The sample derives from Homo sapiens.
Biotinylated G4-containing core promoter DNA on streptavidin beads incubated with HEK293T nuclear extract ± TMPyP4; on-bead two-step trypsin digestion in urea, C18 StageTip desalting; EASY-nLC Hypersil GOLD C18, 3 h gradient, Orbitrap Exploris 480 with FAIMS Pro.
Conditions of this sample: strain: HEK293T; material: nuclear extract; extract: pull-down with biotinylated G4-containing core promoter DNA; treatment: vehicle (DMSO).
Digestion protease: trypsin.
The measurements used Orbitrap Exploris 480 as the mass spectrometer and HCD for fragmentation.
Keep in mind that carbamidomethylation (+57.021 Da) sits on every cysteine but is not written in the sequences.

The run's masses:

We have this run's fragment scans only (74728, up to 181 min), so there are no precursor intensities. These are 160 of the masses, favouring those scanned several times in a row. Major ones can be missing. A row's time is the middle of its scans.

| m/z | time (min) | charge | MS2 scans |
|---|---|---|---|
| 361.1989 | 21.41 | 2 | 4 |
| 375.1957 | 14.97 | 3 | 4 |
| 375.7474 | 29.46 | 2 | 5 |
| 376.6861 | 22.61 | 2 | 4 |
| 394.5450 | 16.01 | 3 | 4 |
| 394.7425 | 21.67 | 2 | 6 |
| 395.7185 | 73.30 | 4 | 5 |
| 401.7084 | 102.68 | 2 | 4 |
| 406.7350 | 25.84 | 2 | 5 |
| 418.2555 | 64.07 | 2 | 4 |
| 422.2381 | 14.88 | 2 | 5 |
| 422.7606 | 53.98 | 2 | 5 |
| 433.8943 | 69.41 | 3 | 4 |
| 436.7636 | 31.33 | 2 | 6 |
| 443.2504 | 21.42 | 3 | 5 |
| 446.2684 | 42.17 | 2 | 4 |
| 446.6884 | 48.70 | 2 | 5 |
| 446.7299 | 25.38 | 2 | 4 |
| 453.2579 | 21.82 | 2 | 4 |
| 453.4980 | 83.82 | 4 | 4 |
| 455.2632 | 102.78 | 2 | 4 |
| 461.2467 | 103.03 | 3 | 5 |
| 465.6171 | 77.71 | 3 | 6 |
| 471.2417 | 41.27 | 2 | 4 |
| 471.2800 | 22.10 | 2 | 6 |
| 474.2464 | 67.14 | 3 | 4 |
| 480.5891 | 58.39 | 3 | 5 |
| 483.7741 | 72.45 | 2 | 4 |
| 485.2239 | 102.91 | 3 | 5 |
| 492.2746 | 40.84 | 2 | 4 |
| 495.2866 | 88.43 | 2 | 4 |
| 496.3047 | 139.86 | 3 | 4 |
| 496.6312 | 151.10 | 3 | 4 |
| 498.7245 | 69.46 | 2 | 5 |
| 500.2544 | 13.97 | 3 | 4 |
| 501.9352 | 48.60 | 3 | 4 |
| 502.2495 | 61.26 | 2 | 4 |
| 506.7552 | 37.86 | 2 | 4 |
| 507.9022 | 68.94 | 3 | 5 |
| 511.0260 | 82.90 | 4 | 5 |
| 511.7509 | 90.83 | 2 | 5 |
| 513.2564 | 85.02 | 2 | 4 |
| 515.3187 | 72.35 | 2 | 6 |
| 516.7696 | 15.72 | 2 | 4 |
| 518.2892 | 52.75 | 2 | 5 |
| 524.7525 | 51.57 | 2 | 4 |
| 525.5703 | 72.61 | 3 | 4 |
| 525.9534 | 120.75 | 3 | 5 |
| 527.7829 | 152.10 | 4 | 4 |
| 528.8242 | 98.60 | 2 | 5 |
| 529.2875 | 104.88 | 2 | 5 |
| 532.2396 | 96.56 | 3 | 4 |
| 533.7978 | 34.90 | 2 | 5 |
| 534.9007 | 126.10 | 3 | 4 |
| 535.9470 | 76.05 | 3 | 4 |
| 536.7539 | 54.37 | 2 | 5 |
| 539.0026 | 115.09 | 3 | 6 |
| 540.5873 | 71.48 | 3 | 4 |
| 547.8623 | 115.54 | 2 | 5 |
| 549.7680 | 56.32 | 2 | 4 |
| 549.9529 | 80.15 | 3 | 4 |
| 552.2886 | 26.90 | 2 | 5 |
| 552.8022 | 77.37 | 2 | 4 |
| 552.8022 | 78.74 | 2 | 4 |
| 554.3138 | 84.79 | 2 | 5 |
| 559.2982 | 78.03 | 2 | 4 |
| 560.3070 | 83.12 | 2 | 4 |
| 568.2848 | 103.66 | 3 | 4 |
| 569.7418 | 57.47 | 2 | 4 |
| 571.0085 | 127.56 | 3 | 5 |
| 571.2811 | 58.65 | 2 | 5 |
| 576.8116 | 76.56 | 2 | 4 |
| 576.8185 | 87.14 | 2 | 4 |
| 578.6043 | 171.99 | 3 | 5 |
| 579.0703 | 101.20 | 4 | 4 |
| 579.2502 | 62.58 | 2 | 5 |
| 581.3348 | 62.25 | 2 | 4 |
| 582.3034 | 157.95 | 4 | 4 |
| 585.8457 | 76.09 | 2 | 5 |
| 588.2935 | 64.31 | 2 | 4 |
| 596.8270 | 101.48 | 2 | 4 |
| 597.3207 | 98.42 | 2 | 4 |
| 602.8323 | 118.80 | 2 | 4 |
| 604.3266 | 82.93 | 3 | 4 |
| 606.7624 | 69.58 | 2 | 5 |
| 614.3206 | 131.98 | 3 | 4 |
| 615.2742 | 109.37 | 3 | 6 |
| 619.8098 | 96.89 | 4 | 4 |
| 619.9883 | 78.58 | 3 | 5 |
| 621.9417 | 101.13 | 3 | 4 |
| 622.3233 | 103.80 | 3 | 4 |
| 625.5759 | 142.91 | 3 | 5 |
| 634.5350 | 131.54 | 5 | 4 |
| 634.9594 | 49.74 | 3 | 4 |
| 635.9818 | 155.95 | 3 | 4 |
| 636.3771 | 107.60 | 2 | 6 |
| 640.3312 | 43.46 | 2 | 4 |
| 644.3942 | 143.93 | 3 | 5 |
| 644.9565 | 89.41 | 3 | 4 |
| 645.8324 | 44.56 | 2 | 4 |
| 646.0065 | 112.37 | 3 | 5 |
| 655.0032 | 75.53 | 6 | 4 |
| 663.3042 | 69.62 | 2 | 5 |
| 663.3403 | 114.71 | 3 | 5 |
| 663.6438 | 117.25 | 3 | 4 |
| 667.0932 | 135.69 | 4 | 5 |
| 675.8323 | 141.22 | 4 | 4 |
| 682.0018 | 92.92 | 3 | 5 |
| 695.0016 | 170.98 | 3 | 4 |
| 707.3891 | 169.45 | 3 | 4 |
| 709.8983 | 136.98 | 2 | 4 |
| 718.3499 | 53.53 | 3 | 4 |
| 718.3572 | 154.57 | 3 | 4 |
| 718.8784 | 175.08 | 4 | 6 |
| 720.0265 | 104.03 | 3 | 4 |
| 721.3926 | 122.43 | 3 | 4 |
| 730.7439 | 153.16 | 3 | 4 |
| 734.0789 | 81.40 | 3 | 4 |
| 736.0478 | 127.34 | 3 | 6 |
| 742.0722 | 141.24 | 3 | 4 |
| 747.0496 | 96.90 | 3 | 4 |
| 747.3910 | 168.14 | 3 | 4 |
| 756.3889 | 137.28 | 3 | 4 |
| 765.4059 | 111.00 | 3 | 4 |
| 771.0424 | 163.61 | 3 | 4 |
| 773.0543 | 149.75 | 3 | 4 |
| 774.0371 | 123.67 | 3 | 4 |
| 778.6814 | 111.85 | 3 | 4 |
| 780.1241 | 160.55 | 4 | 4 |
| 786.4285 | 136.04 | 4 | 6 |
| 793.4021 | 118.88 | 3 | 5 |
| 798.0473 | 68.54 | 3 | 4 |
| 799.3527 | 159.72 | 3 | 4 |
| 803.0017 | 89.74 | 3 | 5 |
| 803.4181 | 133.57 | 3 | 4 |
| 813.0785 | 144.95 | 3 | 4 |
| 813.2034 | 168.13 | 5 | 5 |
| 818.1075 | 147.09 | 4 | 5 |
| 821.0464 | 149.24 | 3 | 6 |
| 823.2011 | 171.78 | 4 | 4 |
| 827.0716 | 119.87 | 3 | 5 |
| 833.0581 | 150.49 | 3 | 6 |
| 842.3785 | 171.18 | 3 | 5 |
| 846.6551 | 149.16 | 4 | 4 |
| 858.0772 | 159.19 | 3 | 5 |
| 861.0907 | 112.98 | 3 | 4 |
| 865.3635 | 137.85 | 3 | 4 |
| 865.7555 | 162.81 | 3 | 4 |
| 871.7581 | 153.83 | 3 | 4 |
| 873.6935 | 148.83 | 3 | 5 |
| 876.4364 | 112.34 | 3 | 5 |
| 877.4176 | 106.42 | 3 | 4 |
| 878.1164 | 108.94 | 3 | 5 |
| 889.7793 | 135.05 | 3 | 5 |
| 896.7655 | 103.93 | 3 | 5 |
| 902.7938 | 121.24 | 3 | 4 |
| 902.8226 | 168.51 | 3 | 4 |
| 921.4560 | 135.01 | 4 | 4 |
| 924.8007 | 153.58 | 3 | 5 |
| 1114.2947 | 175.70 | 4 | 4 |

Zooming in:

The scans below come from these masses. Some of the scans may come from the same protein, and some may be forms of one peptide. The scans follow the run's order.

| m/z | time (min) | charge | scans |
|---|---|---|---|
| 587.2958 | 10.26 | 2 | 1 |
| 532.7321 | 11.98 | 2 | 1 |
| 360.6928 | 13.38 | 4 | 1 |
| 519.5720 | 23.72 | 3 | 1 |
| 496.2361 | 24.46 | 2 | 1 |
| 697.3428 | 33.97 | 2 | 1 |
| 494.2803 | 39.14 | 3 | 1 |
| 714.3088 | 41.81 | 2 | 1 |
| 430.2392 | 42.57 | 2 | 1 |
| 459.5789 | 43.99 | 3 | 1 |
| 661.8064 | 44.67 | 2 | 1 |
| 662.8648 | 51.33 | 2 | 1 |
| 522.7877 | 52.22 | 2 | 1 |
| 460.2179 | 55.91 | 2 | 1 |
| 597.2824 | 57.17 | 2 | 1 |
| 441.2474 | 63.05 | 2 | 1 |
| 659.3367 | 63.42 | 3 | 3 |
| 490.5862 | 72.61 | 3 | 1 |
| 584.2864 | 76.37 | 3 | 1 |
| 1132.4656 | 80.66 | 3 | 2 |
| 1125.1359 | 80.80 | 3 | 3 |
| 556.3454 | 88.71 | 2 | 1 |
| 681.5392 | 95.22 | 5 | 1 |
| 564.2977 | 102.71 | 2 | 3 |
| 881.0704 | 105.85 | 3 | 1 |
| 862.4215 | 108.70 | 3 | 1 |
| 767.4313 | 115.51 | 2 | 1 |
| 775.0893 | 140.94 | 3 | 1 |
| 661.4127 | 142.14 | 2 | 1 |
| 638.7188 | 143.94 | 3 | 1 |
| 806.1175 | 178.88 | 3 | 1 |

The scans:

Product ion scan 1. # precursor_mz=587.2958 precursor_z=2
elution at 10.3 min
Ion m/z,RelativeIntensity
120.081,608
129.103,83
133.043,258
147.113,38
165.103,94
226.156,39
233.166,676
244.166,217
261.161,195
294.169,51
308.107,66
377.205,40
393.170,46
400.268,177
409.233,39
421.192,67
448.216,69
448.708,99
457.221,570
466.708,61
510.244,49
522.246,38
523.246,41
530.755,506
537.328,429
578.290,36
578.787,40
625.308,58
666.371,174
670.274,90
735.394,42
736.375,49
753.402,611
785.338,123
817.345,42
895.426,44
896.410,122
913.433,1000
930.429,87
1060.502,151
Top hit: LFCSEHRPK
Estimated probability: 0.99
From: High mobility group protein B2 (HMGB2, P26583)
Fragment annotation:
120.08	immonium F
129.10	y_1-H2O
133.04	immonium C(cam)
147.11	y_1
226.16	y_2-H2O
233.17	a_2
244.17	y_2
261.16	b_2
294.17	int HR
308.11	int FC
377.21	y_6^2
400.27	y_3
421.19	b_3
448.22	y_7-H2O^2
448.71	y_7-NH3^2
457.22	y_7^2
510.24	int SEHR
522.25	y_8-NH3^2
530.76	y_8^2
537.33	y_4
578.29	precursor-H2O^2
578.79	precursor-NH3^2
666.37	y_5
735.39	y_6-H2O
736.38	y_6-NH3
753.40	y_6
895.43	y_7-H2O
896.41	y_7-NH3
913.43	y_7
930.43	b_7
1060.50	y_8

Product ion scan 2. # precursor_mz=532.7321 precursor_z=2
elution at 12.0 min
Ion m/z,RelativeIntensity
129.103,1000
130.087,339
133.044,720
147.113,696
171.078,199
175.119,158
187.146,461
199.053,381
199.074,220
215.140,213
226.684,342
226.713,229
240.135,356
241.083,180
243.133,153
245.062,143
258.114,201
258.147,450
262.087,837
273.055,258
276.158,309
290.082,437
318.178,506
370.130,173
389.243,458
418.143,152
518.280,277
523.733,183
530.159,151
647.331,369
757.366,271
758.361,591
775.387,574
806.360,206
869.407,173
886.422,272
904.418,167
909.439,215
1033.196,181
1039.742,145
Top hit: CEQEELEK
Estimated probability: 0.99
From: Homeobox protein Hox-B8 (HOXB8, P17481)
Fragment annotation:
129.10	y_1-H2O
130.09	y_1-NH3
133.04	a_1
147.11	y_1
258.15	y_2-H2O
262.09	a_2
276.16	y_2
290.08	b_2
389.24	y_3
418.14	b_3
518.28	y_4
523.73	precursor-H2O^2
530.16	b_4-NH3
647.33	y_5
757.37	y_6-H2O
758.36	y_6-NH3
775.39	y_6
886.42	y_7-H2O
904.42	y_7

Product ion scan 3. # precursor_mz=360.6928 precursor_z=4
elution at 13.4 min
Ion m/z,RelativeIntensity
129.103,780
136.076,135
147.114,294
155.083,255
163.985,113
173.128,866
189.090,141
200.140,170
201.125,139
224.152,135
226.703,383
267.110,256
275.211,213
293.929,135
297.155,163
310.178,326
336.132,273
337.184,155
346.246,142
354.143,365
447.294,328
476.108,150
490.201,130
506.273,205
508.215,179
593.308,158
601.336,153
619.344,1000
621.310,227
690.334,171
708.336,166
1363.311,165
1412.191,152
Top hit: SEHPGLSIGDTAKK
Estimated probability: 0.99
From: High mobility group protein B2 (HMGB2, P26583)
Fragment annotation:
129.10	y_1-H2O
147.11	y_1
155.08	int PG
173.13	int LS-CO
189.09	a_2
200.14	int AK
201.13	int LS
224.15	y_4^2
267.11	int EH
275.21	y_2
310.18	y_6^2
336.13	b_3-H2O
346.25	y_3
354.14	b_3
447.29	y_4
490.20	b_5-H2O
508.22	b_5
593.31	a_6
601.34	y_6-H2O
619.34	y_6
621.31	b_6
690.33	b_7-H2O
708.34	b_7

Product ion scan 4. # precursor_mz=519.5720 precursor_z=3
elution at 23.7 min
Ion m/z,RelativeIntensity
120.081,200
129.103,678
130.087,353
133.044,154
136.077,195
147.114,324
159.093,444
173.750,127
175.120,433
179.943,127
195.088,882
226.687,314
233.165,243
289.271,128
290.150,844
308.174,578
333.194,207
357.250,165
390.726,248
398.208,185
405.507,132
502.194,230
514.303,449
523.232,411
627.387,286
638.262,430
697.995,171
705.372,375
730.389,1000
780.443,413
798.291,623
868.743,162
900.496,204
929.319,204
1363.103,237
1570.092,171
Top hit: KSGQLLMCDTCSR as its M+1 isotope
Estimated probability: 0.99
From: PHD finger protein 21A (PHF21A, Q96BD5)
Fragment annotation:
133.04	immonium C(cam)
175.12	y_1
514.30	b_5
523.23	y_4
627.39	b_6
638.26	y_5
798.29	y_6

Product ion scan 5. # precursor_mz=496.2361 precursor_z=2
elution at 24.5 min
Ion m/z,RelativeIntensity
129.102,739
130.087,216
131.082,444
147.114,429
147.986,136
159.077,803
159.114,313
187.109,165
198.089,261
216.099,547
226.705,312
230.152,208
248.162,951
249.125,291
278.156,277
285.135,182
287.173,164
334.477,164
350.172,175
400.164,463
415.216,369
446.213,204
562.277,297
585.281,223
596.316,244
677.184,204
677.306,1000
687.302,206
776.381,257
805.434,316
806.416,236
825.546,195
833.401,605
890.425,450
Top hit: TGGVDFHMK
Estimated probability: 0.99
From: Nucleolar protein 8 (NOL8, Q76FK4)
Fragment annotation:
129.10	y_1-H2O
130.09	y_1-NH3
131.08	a_2
147.11	y_1
159.08	b_2
198.09	b_3-H2O
216.10	b_3
278.16	y_2
285.14	int FH
400.16	int DFH
415.22	y_3
677.31	y_5
776.38	y_6
833.40	y_7
890.43	y_8

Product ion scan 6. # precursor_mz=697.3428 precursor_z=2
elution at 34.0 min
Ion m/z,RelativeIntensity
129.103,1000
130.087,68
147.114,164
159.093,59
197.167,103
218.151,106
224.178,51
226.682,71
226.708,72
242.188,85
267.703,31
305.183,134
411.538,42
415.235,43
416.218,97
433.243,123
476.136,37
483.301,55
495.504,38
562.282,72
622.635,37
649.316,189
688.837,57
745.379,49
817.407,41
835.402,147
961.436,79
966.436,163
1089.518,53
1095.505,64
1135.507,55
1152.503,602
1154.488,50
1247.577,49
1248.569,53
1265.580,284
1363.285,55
Top hit: KLGEMWSEQSAK
Estimated probability: 0.99
From: High mobility group protein B2 (HMGB2, P26583)
Fragment annotation:
129.10	y_1-H2O
130.09	y_1-NH3
147.11	y_1
159.09	immonium W
218.15	y_2
224.18	b_2-H2O
242.19	b_2
305.18	y_3
415.24	y_4-H2O
416.22	y_4-NH3
433.24	y_4
562.28	y_5
649.32	y_6
688.84	precursor-NH3^2
745.38	b_6
835.40	y_7
961.44	b_8
966.44	y_8
1089.52	b_9
1152.50	y_10
1247.58	b_11
1248.57	y_11-NH3
1265.58	y_11

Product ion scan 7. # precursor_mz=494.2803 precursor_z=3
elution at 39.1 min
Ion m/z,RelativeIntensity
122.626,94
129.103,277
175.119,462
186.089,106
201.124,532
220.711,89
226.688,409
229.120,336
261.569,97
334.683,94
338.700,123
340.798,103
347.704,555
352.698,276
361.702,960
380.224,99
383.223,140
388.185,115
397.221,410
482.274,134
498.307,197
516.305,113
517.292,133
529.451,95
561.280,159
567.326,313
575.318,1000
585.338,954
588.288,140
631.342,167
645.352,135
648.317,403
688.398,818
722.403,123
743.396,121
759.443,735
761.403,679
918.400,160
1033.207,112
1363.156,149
Top hit: RIEVSHALGLTER
Estimated probability: 0.99
From: Homeobox protein Hox-B8 (HOXB8, P17481) (or a close relative)
Fragment annotation:
175.12	y_1
201.12	int EV-CO
229.12	int EV
352.70	b_6-H2O^2
361.70	b_6^2
380.22	y_7^2
388.19	y_3-NH3
397.22	b_7^2
482.27	b_9^2
498.31	b_4
567.33	b_5-H2O
575.32	y_5
585.34	b_5
645.35	b_12-NH3^2
688.40	y_6
722.40	b_6
759.44	y_7

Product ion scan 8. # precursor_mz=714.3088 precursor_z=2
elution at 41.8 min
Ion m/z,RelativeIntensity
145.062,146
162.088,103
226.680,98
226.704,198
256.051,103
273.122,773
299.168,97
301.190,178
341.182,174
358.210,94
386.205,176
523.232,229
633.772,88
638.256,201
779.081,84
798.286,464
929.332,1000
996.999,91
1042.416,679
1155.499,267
Top hit: SGQLLMCDTCSR
Estimated probability: 0.99
From: PHD finger protein 21A (PHF21A, Q96BD5)
Fragment annotation:
145.06	b_2
273.12	b_3
358.21	a_4
386.21	b_4
523.23	y_4
633.77	y_10-NH3^2
638.26	y_5
798.29	y_6
929.33	y_7
1042.42	y_8
1155.50	y_9

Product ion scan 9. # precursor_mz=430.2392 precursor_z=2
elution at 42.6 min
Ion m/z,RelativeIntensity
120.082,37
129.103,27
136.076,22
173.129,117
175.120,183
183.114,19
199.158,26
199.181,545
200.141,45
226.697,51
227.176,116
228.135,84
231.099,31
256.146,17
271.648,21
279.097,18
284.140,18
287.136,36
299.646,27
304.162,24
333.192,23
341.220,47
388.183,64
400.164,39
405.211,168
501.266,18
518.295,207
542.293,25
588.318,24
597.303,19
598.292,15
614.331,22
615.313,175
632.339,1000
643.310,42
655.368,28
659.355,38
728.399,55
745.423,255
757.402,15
Top hit: NIRATER
Estimated probability: 0.70
Alternatives: NIQLESR [0.05]
From: Macrophage-capping protein (CAPG, P40121), if the peptide is right
Fragment annotation, assuming the first:
175.12	y_1
200.14	a_2
228.14	b_2
231.10	int TE
287.14	y_2-NH3
304.16	y_2
388.18	y_3-NH3
405.21	y_3
614.33	y_5-H2O
728.40	y_6-NH3

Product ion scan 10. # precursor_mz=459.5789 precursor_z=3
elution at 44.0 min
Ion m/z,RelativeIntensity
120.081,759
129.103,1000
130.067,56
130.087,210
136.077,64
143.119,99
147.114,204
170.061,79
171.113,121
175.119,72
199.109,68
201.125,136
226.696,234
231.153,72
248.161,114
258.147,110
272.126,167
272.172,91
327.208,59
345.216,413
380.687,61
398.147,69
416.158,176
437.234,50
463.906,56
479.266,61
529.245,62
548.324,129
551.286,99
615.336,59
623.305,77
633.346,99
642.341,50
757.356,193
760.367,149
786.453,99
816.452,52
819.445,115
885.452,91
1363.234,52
Top hit: FKDIIHYDPTK
Estimated probability: 0.99
From: Nucleolar protein 8 (NOL8, Q76FK4)
Fragment annotation:
120.08	immonium F
129.10	y_1-H2O
130.09	y_1-NH3
136.08	immonium Y
147.11	y_1
248.16	y_2
327.21	y_3-H2O
345.22	y_3
380.69	y_6^2
416.16	int HYD
437.23	y_7^2
479.27	int DIIH
529.25	int IHYD
551.29	y_9^2
615.34	y_10^2
623.31	y_5
760.37	y_6

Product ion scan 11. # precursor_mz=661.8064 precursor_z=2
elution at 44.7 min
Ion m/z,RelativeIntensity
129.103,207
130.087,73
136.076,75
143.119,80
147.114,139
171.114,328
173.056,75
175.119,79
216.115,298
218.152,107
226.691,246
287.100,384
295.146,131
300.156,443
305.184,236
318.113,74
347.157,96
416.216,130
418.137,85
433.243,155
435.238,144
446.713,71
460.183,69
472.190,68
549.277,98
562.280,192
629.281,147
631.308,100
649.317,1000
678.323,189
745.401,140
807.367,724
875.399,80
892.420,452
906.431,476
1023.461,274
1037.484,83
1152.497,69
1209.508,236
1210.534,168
Top hit: no peptide assigned

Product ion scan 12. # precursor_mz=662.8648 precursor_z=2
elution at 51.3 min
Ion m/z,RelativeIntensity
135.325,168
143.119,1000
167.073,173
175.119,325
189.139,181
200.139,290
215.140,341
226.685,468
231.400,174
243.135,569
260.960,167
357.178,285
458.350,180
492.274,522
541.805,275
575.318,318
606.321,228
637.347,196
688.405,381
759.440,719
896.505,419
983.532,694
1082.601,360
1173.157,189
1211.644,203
Against scan 7, the neutral mass is about 156.10 Da lighter. The peaks in common include that scan's y_1, y_5, y_6 and y_7.
Top hit: IEVSHALGLTER
Estimated probability: 0.99
From: Homeobox protein Hox-B8 (HOXB8, P17481) (or a close relative)
Fragment annotation:
175.12	y_1
215.14	a_2
243.14	b_2
492.27	y_9^2
541.81	y_10^2
575.32	y_5
606.32	y_11^2
688.41	y_6
759.44	y_7
896.51	y_8
983.53	y_9
1082.60	y_10
1211.64	y_11

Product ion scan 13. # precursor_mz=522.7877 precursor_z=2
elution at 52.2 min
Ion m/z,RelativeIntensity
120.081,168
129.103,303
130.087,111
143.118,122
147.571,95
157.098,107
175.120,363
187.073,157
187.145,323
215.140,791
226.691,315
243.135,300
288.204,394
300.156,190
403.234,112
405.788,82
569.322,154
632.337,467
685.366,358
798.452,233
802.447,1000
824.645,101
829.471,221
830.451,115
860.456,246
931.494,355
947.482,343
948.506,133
Top hit: LEGLTQDLR
Estimated probability: 0.99
From: Transcription factor E2F1 (E2F1, Q01094)
Fragment annotation:
175.12	y_1
187.07	int EG
215.14	a_2
243.14	b_2
288.20	y_2
300.16	b_3
403.23	y_3
632.34	y_5
802.45	y_7
931.49	y_8

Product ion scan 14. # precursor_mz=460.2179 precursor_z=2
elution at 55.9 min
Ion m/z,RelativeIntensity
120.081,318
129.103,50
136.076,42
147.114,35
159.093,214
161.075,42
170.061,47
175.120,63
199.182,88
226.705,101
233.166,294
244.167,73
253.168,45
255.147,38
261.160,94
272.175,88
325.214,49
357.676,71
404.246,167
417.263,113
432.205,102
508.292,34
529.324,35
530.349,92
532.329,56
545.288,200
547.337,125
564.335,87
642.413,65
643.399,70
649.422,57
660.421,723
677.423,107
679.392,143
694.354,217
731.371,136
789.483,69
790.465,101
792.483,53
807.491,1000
Top hit: GMWICPR
Estimated probability: 0.99
From: PHD finger protein 21A (PHF21A, Q96BD5)
Fragment annotation:
159.09	immonium W
161.08	a_2
175.12	y_1
255.15	y_2-NH3
272.18	y_2
357.68	y_5-NH3^2
432.21	y_3
545.29	y_4
731.37	y_5
Probably co-isolated: IFIRFPK (2+), giving y_1 147.11, y_2 244.17, b_2 261.16, b_4 530.35, y_4 547.34, y_5 660.42, b_5 677.42, y_6 807.49

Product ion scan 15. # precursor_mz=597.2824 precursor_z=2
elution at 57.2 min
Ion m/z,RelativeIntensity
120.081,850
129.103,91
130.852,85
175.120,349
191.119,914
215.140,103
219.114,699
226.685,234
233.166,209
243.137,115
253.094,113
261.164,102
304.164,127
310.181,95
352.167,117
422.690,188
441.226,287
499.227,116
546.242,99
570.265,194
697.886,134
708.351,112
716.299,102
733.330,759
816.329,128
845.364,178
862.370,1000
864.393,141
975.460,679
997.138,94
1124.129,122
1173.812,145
Top hit: AFIEYEHER
Estimated probability: 0.99
From: U1 small nuclear ribonucleoprotein 70 kDa (SNRNP70, P08621)
Fragment annotation:
120.08	immonium F
175.12	y_1
191.12	a_2
215.14	int IE-CO
219.11	b_2
233.17	int FI-CO
243.14	int IE
261.16	int FI
304.16	y_2
422.69	y_6-H2O^2
441.23	y_3
570.27	y_4
716.30	y_5-NH3
733.33	y_5
862.37	y_6
975.46	y_7

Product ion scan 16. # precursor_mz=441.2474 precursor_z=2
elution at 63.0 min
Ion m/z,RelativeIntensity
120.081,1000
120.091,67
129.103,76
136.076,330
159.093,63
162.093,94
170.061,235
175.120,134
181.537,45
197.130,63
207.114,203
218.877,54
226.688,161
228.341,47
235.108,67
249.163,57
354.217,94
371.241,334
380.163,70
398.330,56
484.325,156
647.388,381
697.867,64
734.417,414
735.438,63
Top hit: FSYLPVR
Estimated probability: 0.99
From: F-box/LRR-repeat protein 12 (FBXL12, Q9NXK8)
Fragment annotation:
120.08	immonium F
136.08	immonium Y
175.12	y_1
197.13	int PV
207.11	a_2
235.11	b_2
354.22	y_3-NH3
371.24	y_3
380.16	b_3-H2O
484.33	y_4
647.39	y_5
734.42	y_6

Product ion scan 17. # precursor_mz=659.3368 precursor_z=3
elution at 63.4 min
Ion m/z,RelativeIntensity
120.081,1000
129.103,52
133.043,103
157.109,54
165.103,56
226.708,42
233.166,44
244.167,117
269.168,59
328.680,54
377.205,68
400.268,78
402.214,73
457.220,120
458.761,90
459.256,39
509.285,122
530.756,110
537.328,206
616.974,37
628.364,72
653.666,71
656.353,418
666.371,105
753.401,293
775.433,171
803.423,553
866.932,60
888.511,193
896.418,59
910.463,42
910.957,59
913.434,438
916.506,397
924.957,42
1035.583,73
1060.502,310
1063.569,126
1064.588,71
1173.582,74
Relative to scan 1, this peptide measures about 802.41 Da heavier. The peaks in common include that scan's y_4, y_5, y_6, y_6^2, y_7, y_7^2, y_8 and y_8^2. Shifted by that mass: scan 1's b_2 to 1063.57 (b_9 here).
Top hit: RPPSAFFLFCSEHRPK
Estimated probability: 0.99
From: High mobility group protein B2 (HMGB2, P26583)
Fragment annotation:
120.08	immonium F
129.10	y_1-H2O
133.04	immonium C(cam)
244.17	y_2
269.17	y_4^2
328.68	b_6^2
377.21	y_6^2
400.27	y_3
402.21	b_7^2
457.22	y_7^2
458.76	b_8^2
509.29	b_5
530.76	y_8^2
537.33	y_4
628.36	a_6
653.67	precursor-NH3^3
656.35	b_6
666.37	y_5
753.40	y_6
775.43	a_7
803.42	b_7
866.93	b_14^2
888.51	a_8
910.46	y_15^2
910.96	y_15^2 M+1
913.43	y_7
916.51	b_8
1035.58	a_9
1060.50	y_8
1063.57	b_9
1173.58	y_9

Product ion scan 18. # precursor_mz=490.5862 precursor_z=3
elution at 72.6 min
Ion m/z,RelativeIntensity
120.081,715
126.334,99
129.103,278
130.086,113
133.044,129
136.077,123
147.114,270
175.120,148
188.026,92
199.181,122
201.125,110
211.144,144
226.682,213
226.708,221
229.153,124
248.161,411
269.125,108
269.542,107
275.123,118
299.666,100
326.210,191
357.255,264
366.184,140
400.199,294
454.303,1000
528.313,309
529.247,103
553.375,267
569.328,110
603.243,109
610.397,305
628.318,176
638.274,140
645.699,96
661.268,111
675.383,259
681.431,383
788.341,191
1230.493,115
Top hit: VYHLDCLDPPLK
Estimated probability: 0.99
From: PHD finger protein 21A (PHF21A, Q96BD5)
Fragment annotation:
129.10	y_1-H2O
130.09	y_1-NH3
133.04	immonium C(cam)
136.08	immonium Y
147.11	y_1
357.26	y_3
400.20	b_3
454.30	y_4
569.33	y_5
628.32	b_5
788.34	b_6

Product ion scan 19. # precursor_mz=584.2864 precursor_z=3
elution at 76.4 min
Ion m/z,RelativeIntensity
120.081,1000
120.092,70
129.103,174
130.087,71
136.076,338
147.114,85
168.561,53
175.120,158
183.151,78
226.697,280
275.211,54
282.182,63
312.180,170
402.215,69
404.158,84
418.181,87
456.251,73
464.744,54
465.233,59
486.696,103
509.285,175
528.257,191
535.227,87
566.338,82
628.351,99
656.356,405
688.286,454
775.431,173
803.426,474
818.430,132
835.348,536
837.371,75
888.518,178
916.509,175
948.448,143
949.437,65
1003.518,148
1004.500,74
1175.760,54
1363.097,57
Relative to scan 17, the neutral mass is about 225.15 Da lighter. Shared peaks include scan 17's b_5, b_6, b_7, b_7^2 and b_8. Shifted by that mass: scan 17's y_3 to 175.12 (y_1 here), y_4 to 312.18 (y_2 here), y_6 to 528.26 (y_4 here), y_7 to 688.29 (y_5 here), y_8 to 835.35 (y_6 here).
Top hit: RPPSAFFLFCSEHR
Estimated probability: 0.99
From: High mobility group protein B2 (HMGB2, P26583)
Fragment annotation:
120.08	immonium F
175.12	y_1
312.18	y_2
402.22	b_7^2
418.18	y_6^2
509.29	b_5
528.26	y_4
656.36	b_6
688.29	y_5
775.43	a_7
803.43	b_7
835.35	y_6
888.52	a_8
916.51	b_8
948.45	y_7

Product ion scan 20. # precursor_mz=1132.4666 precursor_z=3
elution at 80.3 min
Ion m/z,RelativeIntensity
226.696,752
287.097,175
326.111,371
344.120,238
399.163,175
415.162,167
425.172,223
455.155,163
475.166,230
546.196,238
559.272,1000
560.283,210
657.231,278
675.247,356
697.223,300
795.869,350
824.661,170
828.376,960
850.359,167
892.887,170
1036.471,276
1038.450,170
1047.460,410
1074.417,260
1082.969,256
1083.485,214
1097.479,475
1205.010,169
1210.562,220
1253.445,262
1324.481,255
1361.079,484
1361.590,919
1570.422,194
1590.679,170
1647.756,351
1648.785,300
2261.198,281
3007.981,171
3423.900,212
Top hit: GGGGDMAEPSEAGDAPPDDGPPGELGPDGPDGPEEK and a sodium ion in place of a proton (+21.982 Da), position not fixed by the fragments
Estimated probability: 0.40
From: U1 small nuclear ribonucleoprotein 70 kDa (SNRNP70, P08621), if the peptide is right
Fragment annotation:
326.11	b_5-H2O
344.12	b_5
475.17	b_6
546.20	b_7
559.27	y_5
657.23	b_8-H2O
675.25	b_8
795.87	y_16^2
828.38	y_8
892.89	y_18^2
1038.45	y_21-H2O^2
1047.46	y_21^2
1082.97	y_22^2
1097.48	y_11
1210.56	y_12
1361.08	y_28^2
1361.59	y_28^2 M+1
1647.76	y_17

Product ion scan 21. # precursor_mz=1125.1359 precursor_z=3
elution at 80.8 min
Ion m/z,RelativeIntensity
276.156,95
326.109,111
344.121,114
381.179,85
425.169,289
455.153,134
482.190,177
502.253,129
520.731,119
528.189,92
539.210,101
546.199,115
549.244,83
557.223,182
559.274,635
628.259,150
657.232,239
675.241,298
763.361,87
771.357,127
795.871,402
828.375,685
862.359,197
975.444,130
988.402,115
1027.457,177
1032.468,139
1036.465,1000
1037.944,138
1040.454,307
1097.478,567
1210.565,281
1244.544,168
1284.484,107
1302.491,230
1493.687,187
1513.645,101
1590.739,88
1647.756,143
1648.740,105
Top hit: GGGGDMAEPSEAGDAPPDDGPPGELGPDGPDGPEEK
Estimated probability: 0.90
From: U1 small nuclear ribonucleoprotein 70 kDa (SNRNP70, P08621)
Fragment annotation:
276.16	y_2
326.11	b_5-H2O
344.12	b_5
381.18	int DAPP
425.17	int PPDD
482.19	int PPDDG
502.25	y_4
520.73	y_10^2
528.19	b_7-H2O
539.21	int PDGPDG
546.20	b_7
549.24	y_11^2
557.22	int PSEAGD
559.27	y_5
657.23	b_8-H2O
675.24	b_8
771.36	y_7
795.87	y_16^2
828.38	y_8
1027.46	y_21-H2O^2
1036.47	y_21^2
1040.45	y_10
1097.48	y_11
1210.57	y_12
1284.48	b_15-H2O
1302.49	b_15
1493.69	y_15
1590.74	y_16
1647.76	y_17

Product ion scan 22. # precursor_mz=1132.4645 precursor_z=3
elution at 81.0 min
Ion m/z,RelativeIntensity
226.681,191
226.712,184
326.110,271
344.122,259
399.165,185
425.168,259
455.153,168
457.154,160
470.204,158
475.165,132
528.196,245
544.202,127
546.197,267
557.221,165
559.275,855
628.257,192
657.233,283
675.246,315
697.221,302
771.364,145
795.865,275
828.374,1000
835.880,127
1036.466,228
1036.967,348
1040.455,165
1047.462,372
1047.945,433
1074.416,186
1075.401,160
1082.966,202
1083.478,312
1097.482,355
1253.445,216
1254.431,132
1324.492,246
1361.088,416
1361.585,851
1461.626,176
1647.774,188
Top hit: not identified

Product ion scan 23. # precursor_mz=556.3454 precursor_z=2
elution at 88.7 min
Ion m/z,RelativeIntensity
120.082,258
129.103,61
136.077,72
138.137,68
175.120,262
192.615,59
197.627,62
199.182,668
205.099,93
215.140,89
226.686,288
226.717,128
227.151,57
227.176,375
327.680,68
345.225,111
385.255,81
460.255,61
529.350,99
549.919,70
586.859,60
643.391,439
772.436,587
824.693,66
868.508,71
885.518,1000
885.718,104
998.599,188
Top hit: LLLENQLLR
Estimated probability: 0.99
From: X-box-binding protein 1 (XBP1, P17861)
Fragment annotation:
175.12	y_1
199.18	a_2
227.18	b_2
529.35	y_4
643.39	y_5
772.44	y_6
885.52	y_7
998.60	y_8

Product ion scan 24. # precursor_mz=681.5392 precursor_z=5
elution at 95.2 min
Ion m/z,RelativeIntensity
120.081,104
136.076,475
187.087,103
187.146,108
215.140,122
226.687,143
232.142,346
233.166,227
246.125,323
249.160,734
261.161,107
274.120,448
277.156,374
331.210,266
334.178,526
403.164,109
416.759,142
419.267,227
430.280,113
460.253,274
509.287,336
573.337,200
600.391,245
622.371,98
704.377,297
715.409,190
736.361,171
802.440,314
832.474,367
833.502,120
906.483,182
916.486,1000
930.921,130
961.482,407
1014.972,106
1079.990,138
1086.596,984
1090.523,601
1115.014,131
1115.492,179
Top hit: LFEDLKEDDKTHEMEPAEAIETPLLPHQK
Estimated probability: 0.90
From: Helicase-like transcription factor (HLTF, Q14527)
Fragment annotation:
120.08	immonium F
233.17	a_2
261.16	b_2
416.76	y_7^2
509.29	y_4
622.37	y_5
736.36	b_12^2
930.92	b_15^2
1014.97	b_17^2
1115.01	b_19^2
Probably co-isolated: SWEEQMIEVGR (2+), giving y_2 232.14, b_2 274.12, y_3 331.21, b_3 403.16, y_4 460.25, y_5 573.34, y_6 704.38, y_8 961.48, y_9 1090.52

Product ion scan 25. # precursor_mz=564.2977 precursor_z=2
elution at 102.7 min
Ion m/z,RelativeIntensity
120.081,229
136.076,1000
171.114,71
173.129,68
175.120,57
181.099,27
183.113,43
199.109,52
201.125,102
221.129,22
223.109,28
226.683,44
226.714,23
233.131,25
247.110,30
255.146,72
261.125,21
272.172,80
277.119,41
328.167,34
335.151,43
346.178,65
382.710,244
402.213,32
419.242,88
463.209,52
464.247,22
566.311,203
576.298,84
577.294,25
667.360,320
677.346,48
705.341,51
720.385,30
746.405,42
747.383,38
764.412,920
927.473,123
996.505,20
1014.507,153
Top hit: LSYPTFFPR
Estimated probability: 0.99
From: Helicase-like transcription factor (HLTF, Q14527)
Fragment annotation:
120.08	immonium F
136.08	immonium Y
171.11	int PT-CO
173.13	a_2
175.12	y_1
181.10	int PT-H2O
183.11	b_2-H2O
199.11	int PT
201.13	b_2
233.13	int YP-CO
255.15	y_2-NH3
261.13	int YP
272.17	y_2
346.18	b_3-H2O
382.71	y_6^2
402.21	y_3-NH3
419.24	y_3
464.25	y_7^2
566.31	y_4
667.36	y_5
746.41	y_6-H2O
747.38	y_6-NH3
764.41	y_6
927.47	y_7
996.51	y_8-H2O
1014.51	y_8

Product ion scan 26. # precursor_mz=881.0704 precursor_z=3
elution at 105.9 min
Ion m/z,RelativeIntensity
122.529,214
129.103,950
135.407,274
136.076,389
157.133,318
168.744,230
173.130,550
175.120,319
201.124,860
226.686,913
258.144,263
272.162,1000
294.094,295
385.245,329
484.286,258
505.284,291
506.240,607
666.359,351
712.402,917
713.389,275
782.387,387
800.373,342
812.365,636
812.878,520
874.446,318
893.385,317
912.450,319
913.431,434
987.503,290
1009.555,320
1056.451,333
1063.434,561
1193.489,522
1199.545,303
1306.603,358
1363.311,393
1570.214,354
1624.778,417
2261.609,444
Top hit: SIALLQCACPGYLHCNEYDSLR as its M+1 isotope
Estimated probability: 0.85
From: tRNA (cytosine(34)-C(5))-methyltransferase, mitochondrial (NSUN3, Q9H649)
Fragment annotation:
136.08	immonium Y
173.13	a_2
175.12	y_1
201.12	b_2
272.16	b_3
385.25	b_4
812.37	y_13^2
1056.45	y_8
1063.43	y_17-NH3^2
1193.49	y_9
1306.60	y_10

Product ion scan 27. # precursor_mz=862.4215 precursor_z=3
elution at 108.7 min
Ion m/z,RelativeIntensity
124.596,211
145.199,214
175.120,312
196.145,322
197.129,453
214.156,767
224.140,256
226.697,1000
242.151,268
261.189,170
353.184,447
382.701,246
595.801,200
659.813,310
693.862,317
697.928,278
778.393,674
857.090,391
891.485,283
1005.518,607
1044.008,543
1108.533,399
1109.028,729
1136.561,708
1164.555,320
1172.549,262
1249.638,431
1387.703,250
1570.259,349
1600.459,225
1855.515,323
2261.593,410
Top hit: QLQESEQQLDHLMNICTTQLR
Estimated probability: 0.99
From: Transcription factor E2F1 (E2F1, Q01094)
Fragment annotation:
175.12	y_1
214.16	a_2
224.14	b_2-H2O
242.15	b_2
353.18	b_3-NH3
659.81	b_11-H2O^2
693.86	y_11^2
778.39	y_6
891.49	y_7
1005.52	y_8
1044.01	y_17^2
1108.53	y_18^2
1109.03	y_18^2 M+1
1136.56	y_9
1172.55	y_19^2
1249.64	y_10

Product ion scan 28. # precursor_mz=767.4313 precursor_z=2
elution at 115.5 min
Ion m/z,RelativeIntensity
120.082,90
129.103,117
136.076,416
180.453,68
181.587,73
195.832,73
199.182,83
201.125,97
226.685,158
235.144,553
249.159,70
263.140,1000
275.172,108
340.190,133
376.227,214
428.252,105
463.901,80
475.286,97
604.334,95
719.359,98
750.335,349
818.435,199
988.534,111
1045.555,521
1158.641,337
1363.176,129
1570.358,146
Top hit: VYILGGLVDESIQK
Estimated probability: 0.99
From: tRNA methyltransferase 10 homolog B (TRMT10B, Q6PF06)
Fragment annotation:
129.10	y_1-H2O
136.08	immonium Y
201.13	int SI
235.14	a_2
263.14	b_2
275.17	y_2
376.23	b_3
475.29	y_4
604.33	y_5
719.36	y_6
818.44	y_7
988.53	y_9
1045.56	y_10
1158.64	y_11

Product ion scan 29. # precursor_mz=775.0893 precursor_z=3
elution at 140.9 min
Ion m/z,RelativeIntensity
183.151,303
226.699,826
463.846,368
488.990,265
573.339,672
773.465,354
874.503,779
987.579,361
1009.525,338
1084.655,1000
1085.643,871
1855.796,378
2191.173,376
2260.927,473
Top hit: LCLHVADLSMVPITSLPSTLR
Estimated probability: 0.90
From: F-box/LRR-repeat protein 12 (FBXL12, Q9NXK8)
Fragment annotation:
573.34	y_5
773.47	y_7
874.50	y_8
987.58	y_9
1009.53	b_9
1084.66	y_10

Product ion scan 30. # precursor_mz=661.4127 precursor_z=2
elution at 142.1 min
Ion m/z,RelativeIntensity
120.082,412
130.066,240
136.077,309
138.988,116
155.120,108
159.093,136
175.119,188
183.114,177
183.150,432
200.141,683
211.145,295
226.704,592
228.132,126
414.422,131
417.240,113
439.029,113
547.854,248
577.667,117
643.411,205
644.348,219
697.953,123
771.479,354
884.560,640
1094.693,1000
Top hit: NLPLLQIELLR
Estimated probability: 0.99
From: tRNA (cytosine(34)-C(5))-methyltransferase, mitochondrial (NSUN3, Q9H649)
Fragment annotation:
175.12	y_1
183.15	int LP-CO
200.14	a_2
211.15	int LP
228.13	b_2
547.85	y_9^2
643.41	y_5
771.48	y_6
884.56	y_7
1094.69	y_9

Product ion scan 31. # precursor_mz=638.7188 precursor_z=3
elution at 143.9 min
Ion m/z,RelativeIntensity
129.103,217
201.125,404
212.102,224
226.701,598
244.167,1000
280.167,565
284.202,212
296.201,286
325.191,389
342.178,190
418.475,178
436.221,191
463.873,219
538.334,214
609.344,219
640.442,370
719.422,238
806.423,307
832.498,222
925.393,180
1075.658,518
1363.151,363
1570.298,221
Top hit: not identified

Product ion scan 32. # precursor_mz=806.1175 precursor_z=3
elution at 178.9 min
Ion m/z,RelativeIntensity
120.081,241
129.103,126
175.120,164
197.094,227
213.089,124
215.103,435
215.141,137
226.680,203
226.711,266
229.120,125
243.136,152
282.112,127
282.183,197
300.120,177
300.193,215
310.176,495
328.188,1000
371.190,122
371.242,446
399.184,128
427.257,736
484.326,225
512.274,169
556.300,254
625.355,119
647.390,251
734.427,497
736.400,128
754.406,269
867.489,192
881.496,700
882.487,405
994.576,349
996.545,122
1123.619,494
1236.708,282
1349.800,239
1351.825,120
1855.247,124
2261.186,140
Against scan 16, this peptide measures about 1534.85 Da heavier. Recurring here: scan 16's y_1, y_3, y_4, y_5 and y_6.
Top hit: [+42.0106]-ATLVELPDSVLLEIFSYLPVR
Estimated probability: 0.99
From: F-box/LRR-repeat protein 12 (FBXL12, Q9NXK8)
Fragment annotation:
120.08	immonium F
175.12	y_1
197.09	b_2-H2O
213.09	int PD
215.10	b_2
215.14	int TL
229.12	int VE
243.14	int EL
282.11	int PDS-H2O
300.12	int PDS
300.19	a_3
310.18	b_3-H2O
328.19	b_3
371.24	y_3
427.26	b_4
484.33	y_4
512.27	int PDSVL
556.30	b_5
625.36	int PDSVLL
647.39	y_5
734.43	y_6
881.50	y_7
994.58	y_8
1123.62	y_9
1236.71	y_10
1349.80	y_11

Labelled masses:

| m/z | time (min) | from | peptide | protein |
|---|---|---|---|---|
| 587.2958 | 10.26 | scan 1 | LFCSEHRPK | HMGB2 |
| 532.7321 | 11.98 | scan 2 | CEQEELEK | HOXB8 |
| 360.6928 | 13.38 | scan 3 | SEHPGLSIGDTAKK | HMGB2 |
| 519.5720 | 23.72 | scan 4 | KSGQLLMCDTCSR as its M+1 isotope | PHF21A |
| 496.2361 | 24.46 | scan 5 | TGGVDFHMK | NOL8 |
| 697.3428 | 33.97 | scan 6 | KLGEMWSEQSAK | HMGB2 |
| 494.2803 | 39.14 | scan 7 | RIEVSHALGLTER | HOXB8 (or a close relative) |
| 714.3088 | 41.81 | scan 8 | SGQLLMCDTCSR | PHF21A |
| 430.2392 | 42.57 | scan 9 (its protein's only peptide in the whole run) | NIRATER (uncertain) | CAPG, if the peptide is right (rests on one peptide) |
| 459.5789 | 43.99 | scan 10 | FKDIIHYDPTK | NOL8 |
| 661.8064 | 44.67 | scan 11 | unknown | - |
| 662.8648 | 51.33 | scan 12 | IEVSHALGLTER | HOXB8 (or a close relative) |
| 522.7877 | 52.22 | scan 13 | LEGLTQDLR | E2F1 |
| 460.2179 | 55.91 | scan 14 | GMWICPR | PHF21A |
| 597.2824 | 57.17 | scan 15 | AFIEYEHER | SNRNP70 |
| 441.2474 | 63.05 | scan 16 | FSYLPVR | FBXL12 |
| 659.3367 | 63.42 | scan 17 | RPPSAFFLFCSEHRPK | HMGB2 |
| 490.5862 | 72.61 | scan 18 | VYHLDCLDPPLK | PHF21A |
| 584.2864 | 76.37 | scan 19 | RPPSAFFLFCSEHR | HMGB2 |
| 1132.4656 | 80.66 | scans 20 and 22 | GGGGDMAEPSEAGDAPPDDGPPGELGPDGPDGPEEK with a sodium ion in place of a proton (+21.982 Da); the site is not settled (only a guess) | SNRNP70, if the peptide is right |
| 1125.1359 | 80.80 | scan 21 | GGGGDMAEPSEAGDAPPDDGPPGELGPDGPDGPEEK | SNRNP70 |
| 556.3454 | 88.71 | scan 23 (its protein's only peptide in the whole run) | LLLENQLLR | XBP1 (rests on one peptide) |
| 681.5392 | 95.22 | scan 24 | LFEDLKEDDKTHEMEPAEAIETPLLPHQK | HLTF |
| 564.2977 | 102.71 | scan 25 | LSYPTFFPR | HLTF |
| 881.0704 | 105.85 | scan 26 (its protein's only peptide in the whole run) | SIALLQCACPGYLHCNEYDSLR as its M+1 isotope | NSUN3 (rests on one peptide) |
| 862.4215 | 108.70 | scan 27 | QLQESEQQLDHLMNICTTQLR | E2F1 |
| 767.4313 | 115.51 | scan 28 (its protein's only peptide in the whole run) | VYILGGLVDESIQK | TRMT10B (rests on one peptide) |
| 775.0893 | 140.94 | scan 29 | LCLHVADLSMVPITSLPSTLR | FBXL12 |
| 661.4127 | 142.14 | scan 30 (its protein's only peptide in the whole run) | NLPLLQIELLR | NSUN3 (rests on one peptide) |
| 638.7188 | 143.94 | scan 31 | unknown | - |
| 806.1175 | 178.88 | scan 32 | [+42.0106]-ATLVELPDSVLLEIFSYLPVR | FBXL12 |

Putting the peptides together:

- Scans 1, 3, 6, 17 and 19: 5 peptides of High mobility group protein B2 (HMGB2, P26583). These scans cover residues 97-112 and 115-139 of its 209 residues.
- Scans 2, 7 and 12: 3 peptides of Homeobox protein Hox-B8 (HOXB8, P17481). These scans cover residues 176-188 and 215-222 of its 243 residues. 2 of the peptides could also come from a close relative.
- Scans 4, 8, 14 and 18: 4 peptides of PHD finger protein 21A (PHF21A, Q96BD5). These scans cover residues 496-520 and 525-531 of its 680 residues.
- Scans 5 and 10: 2 peptides of Nucleolar protein 8 (NOL8, Q76FK4). These scans cover residues 120-128 and 941-951 of its 1167 residues.
- Scans 13 and 27: 2 peptides of Transcription factor E2F1 (E2F1, Q01094). These scans cover residues 203-232 of its 437 residues.
- Scans 15 and 21: 2 peptides of U1 small nuclear ribonucleoprotein 70 kDa (SNRNP70, P08621). These scans cover residues 147-155 and 311-346 of its 437 residues. Scan 20 may belong here too.
- Scans 16, 29 and 32: 3 peptides of F-box/LRR-repeat protein 12 (FBXL12, Q9NXK8). These scans cover residues 2-22 and 107-127 of its 326 residues.
- Scans 24 and 25: 2 peptides of Helicase-like transcription factor (HLTF, Q14527). These scans cover residues 28-36 and 217-245 of its 1009 residues.
- Scans 26 and 30: 2 peptides of tRNA (cytosine(34)-C(5))-methyltransferase, mitochondrial (NSUN3, Q9H649). These scans cover residues 146-167 and 238-248 of its 340 residues.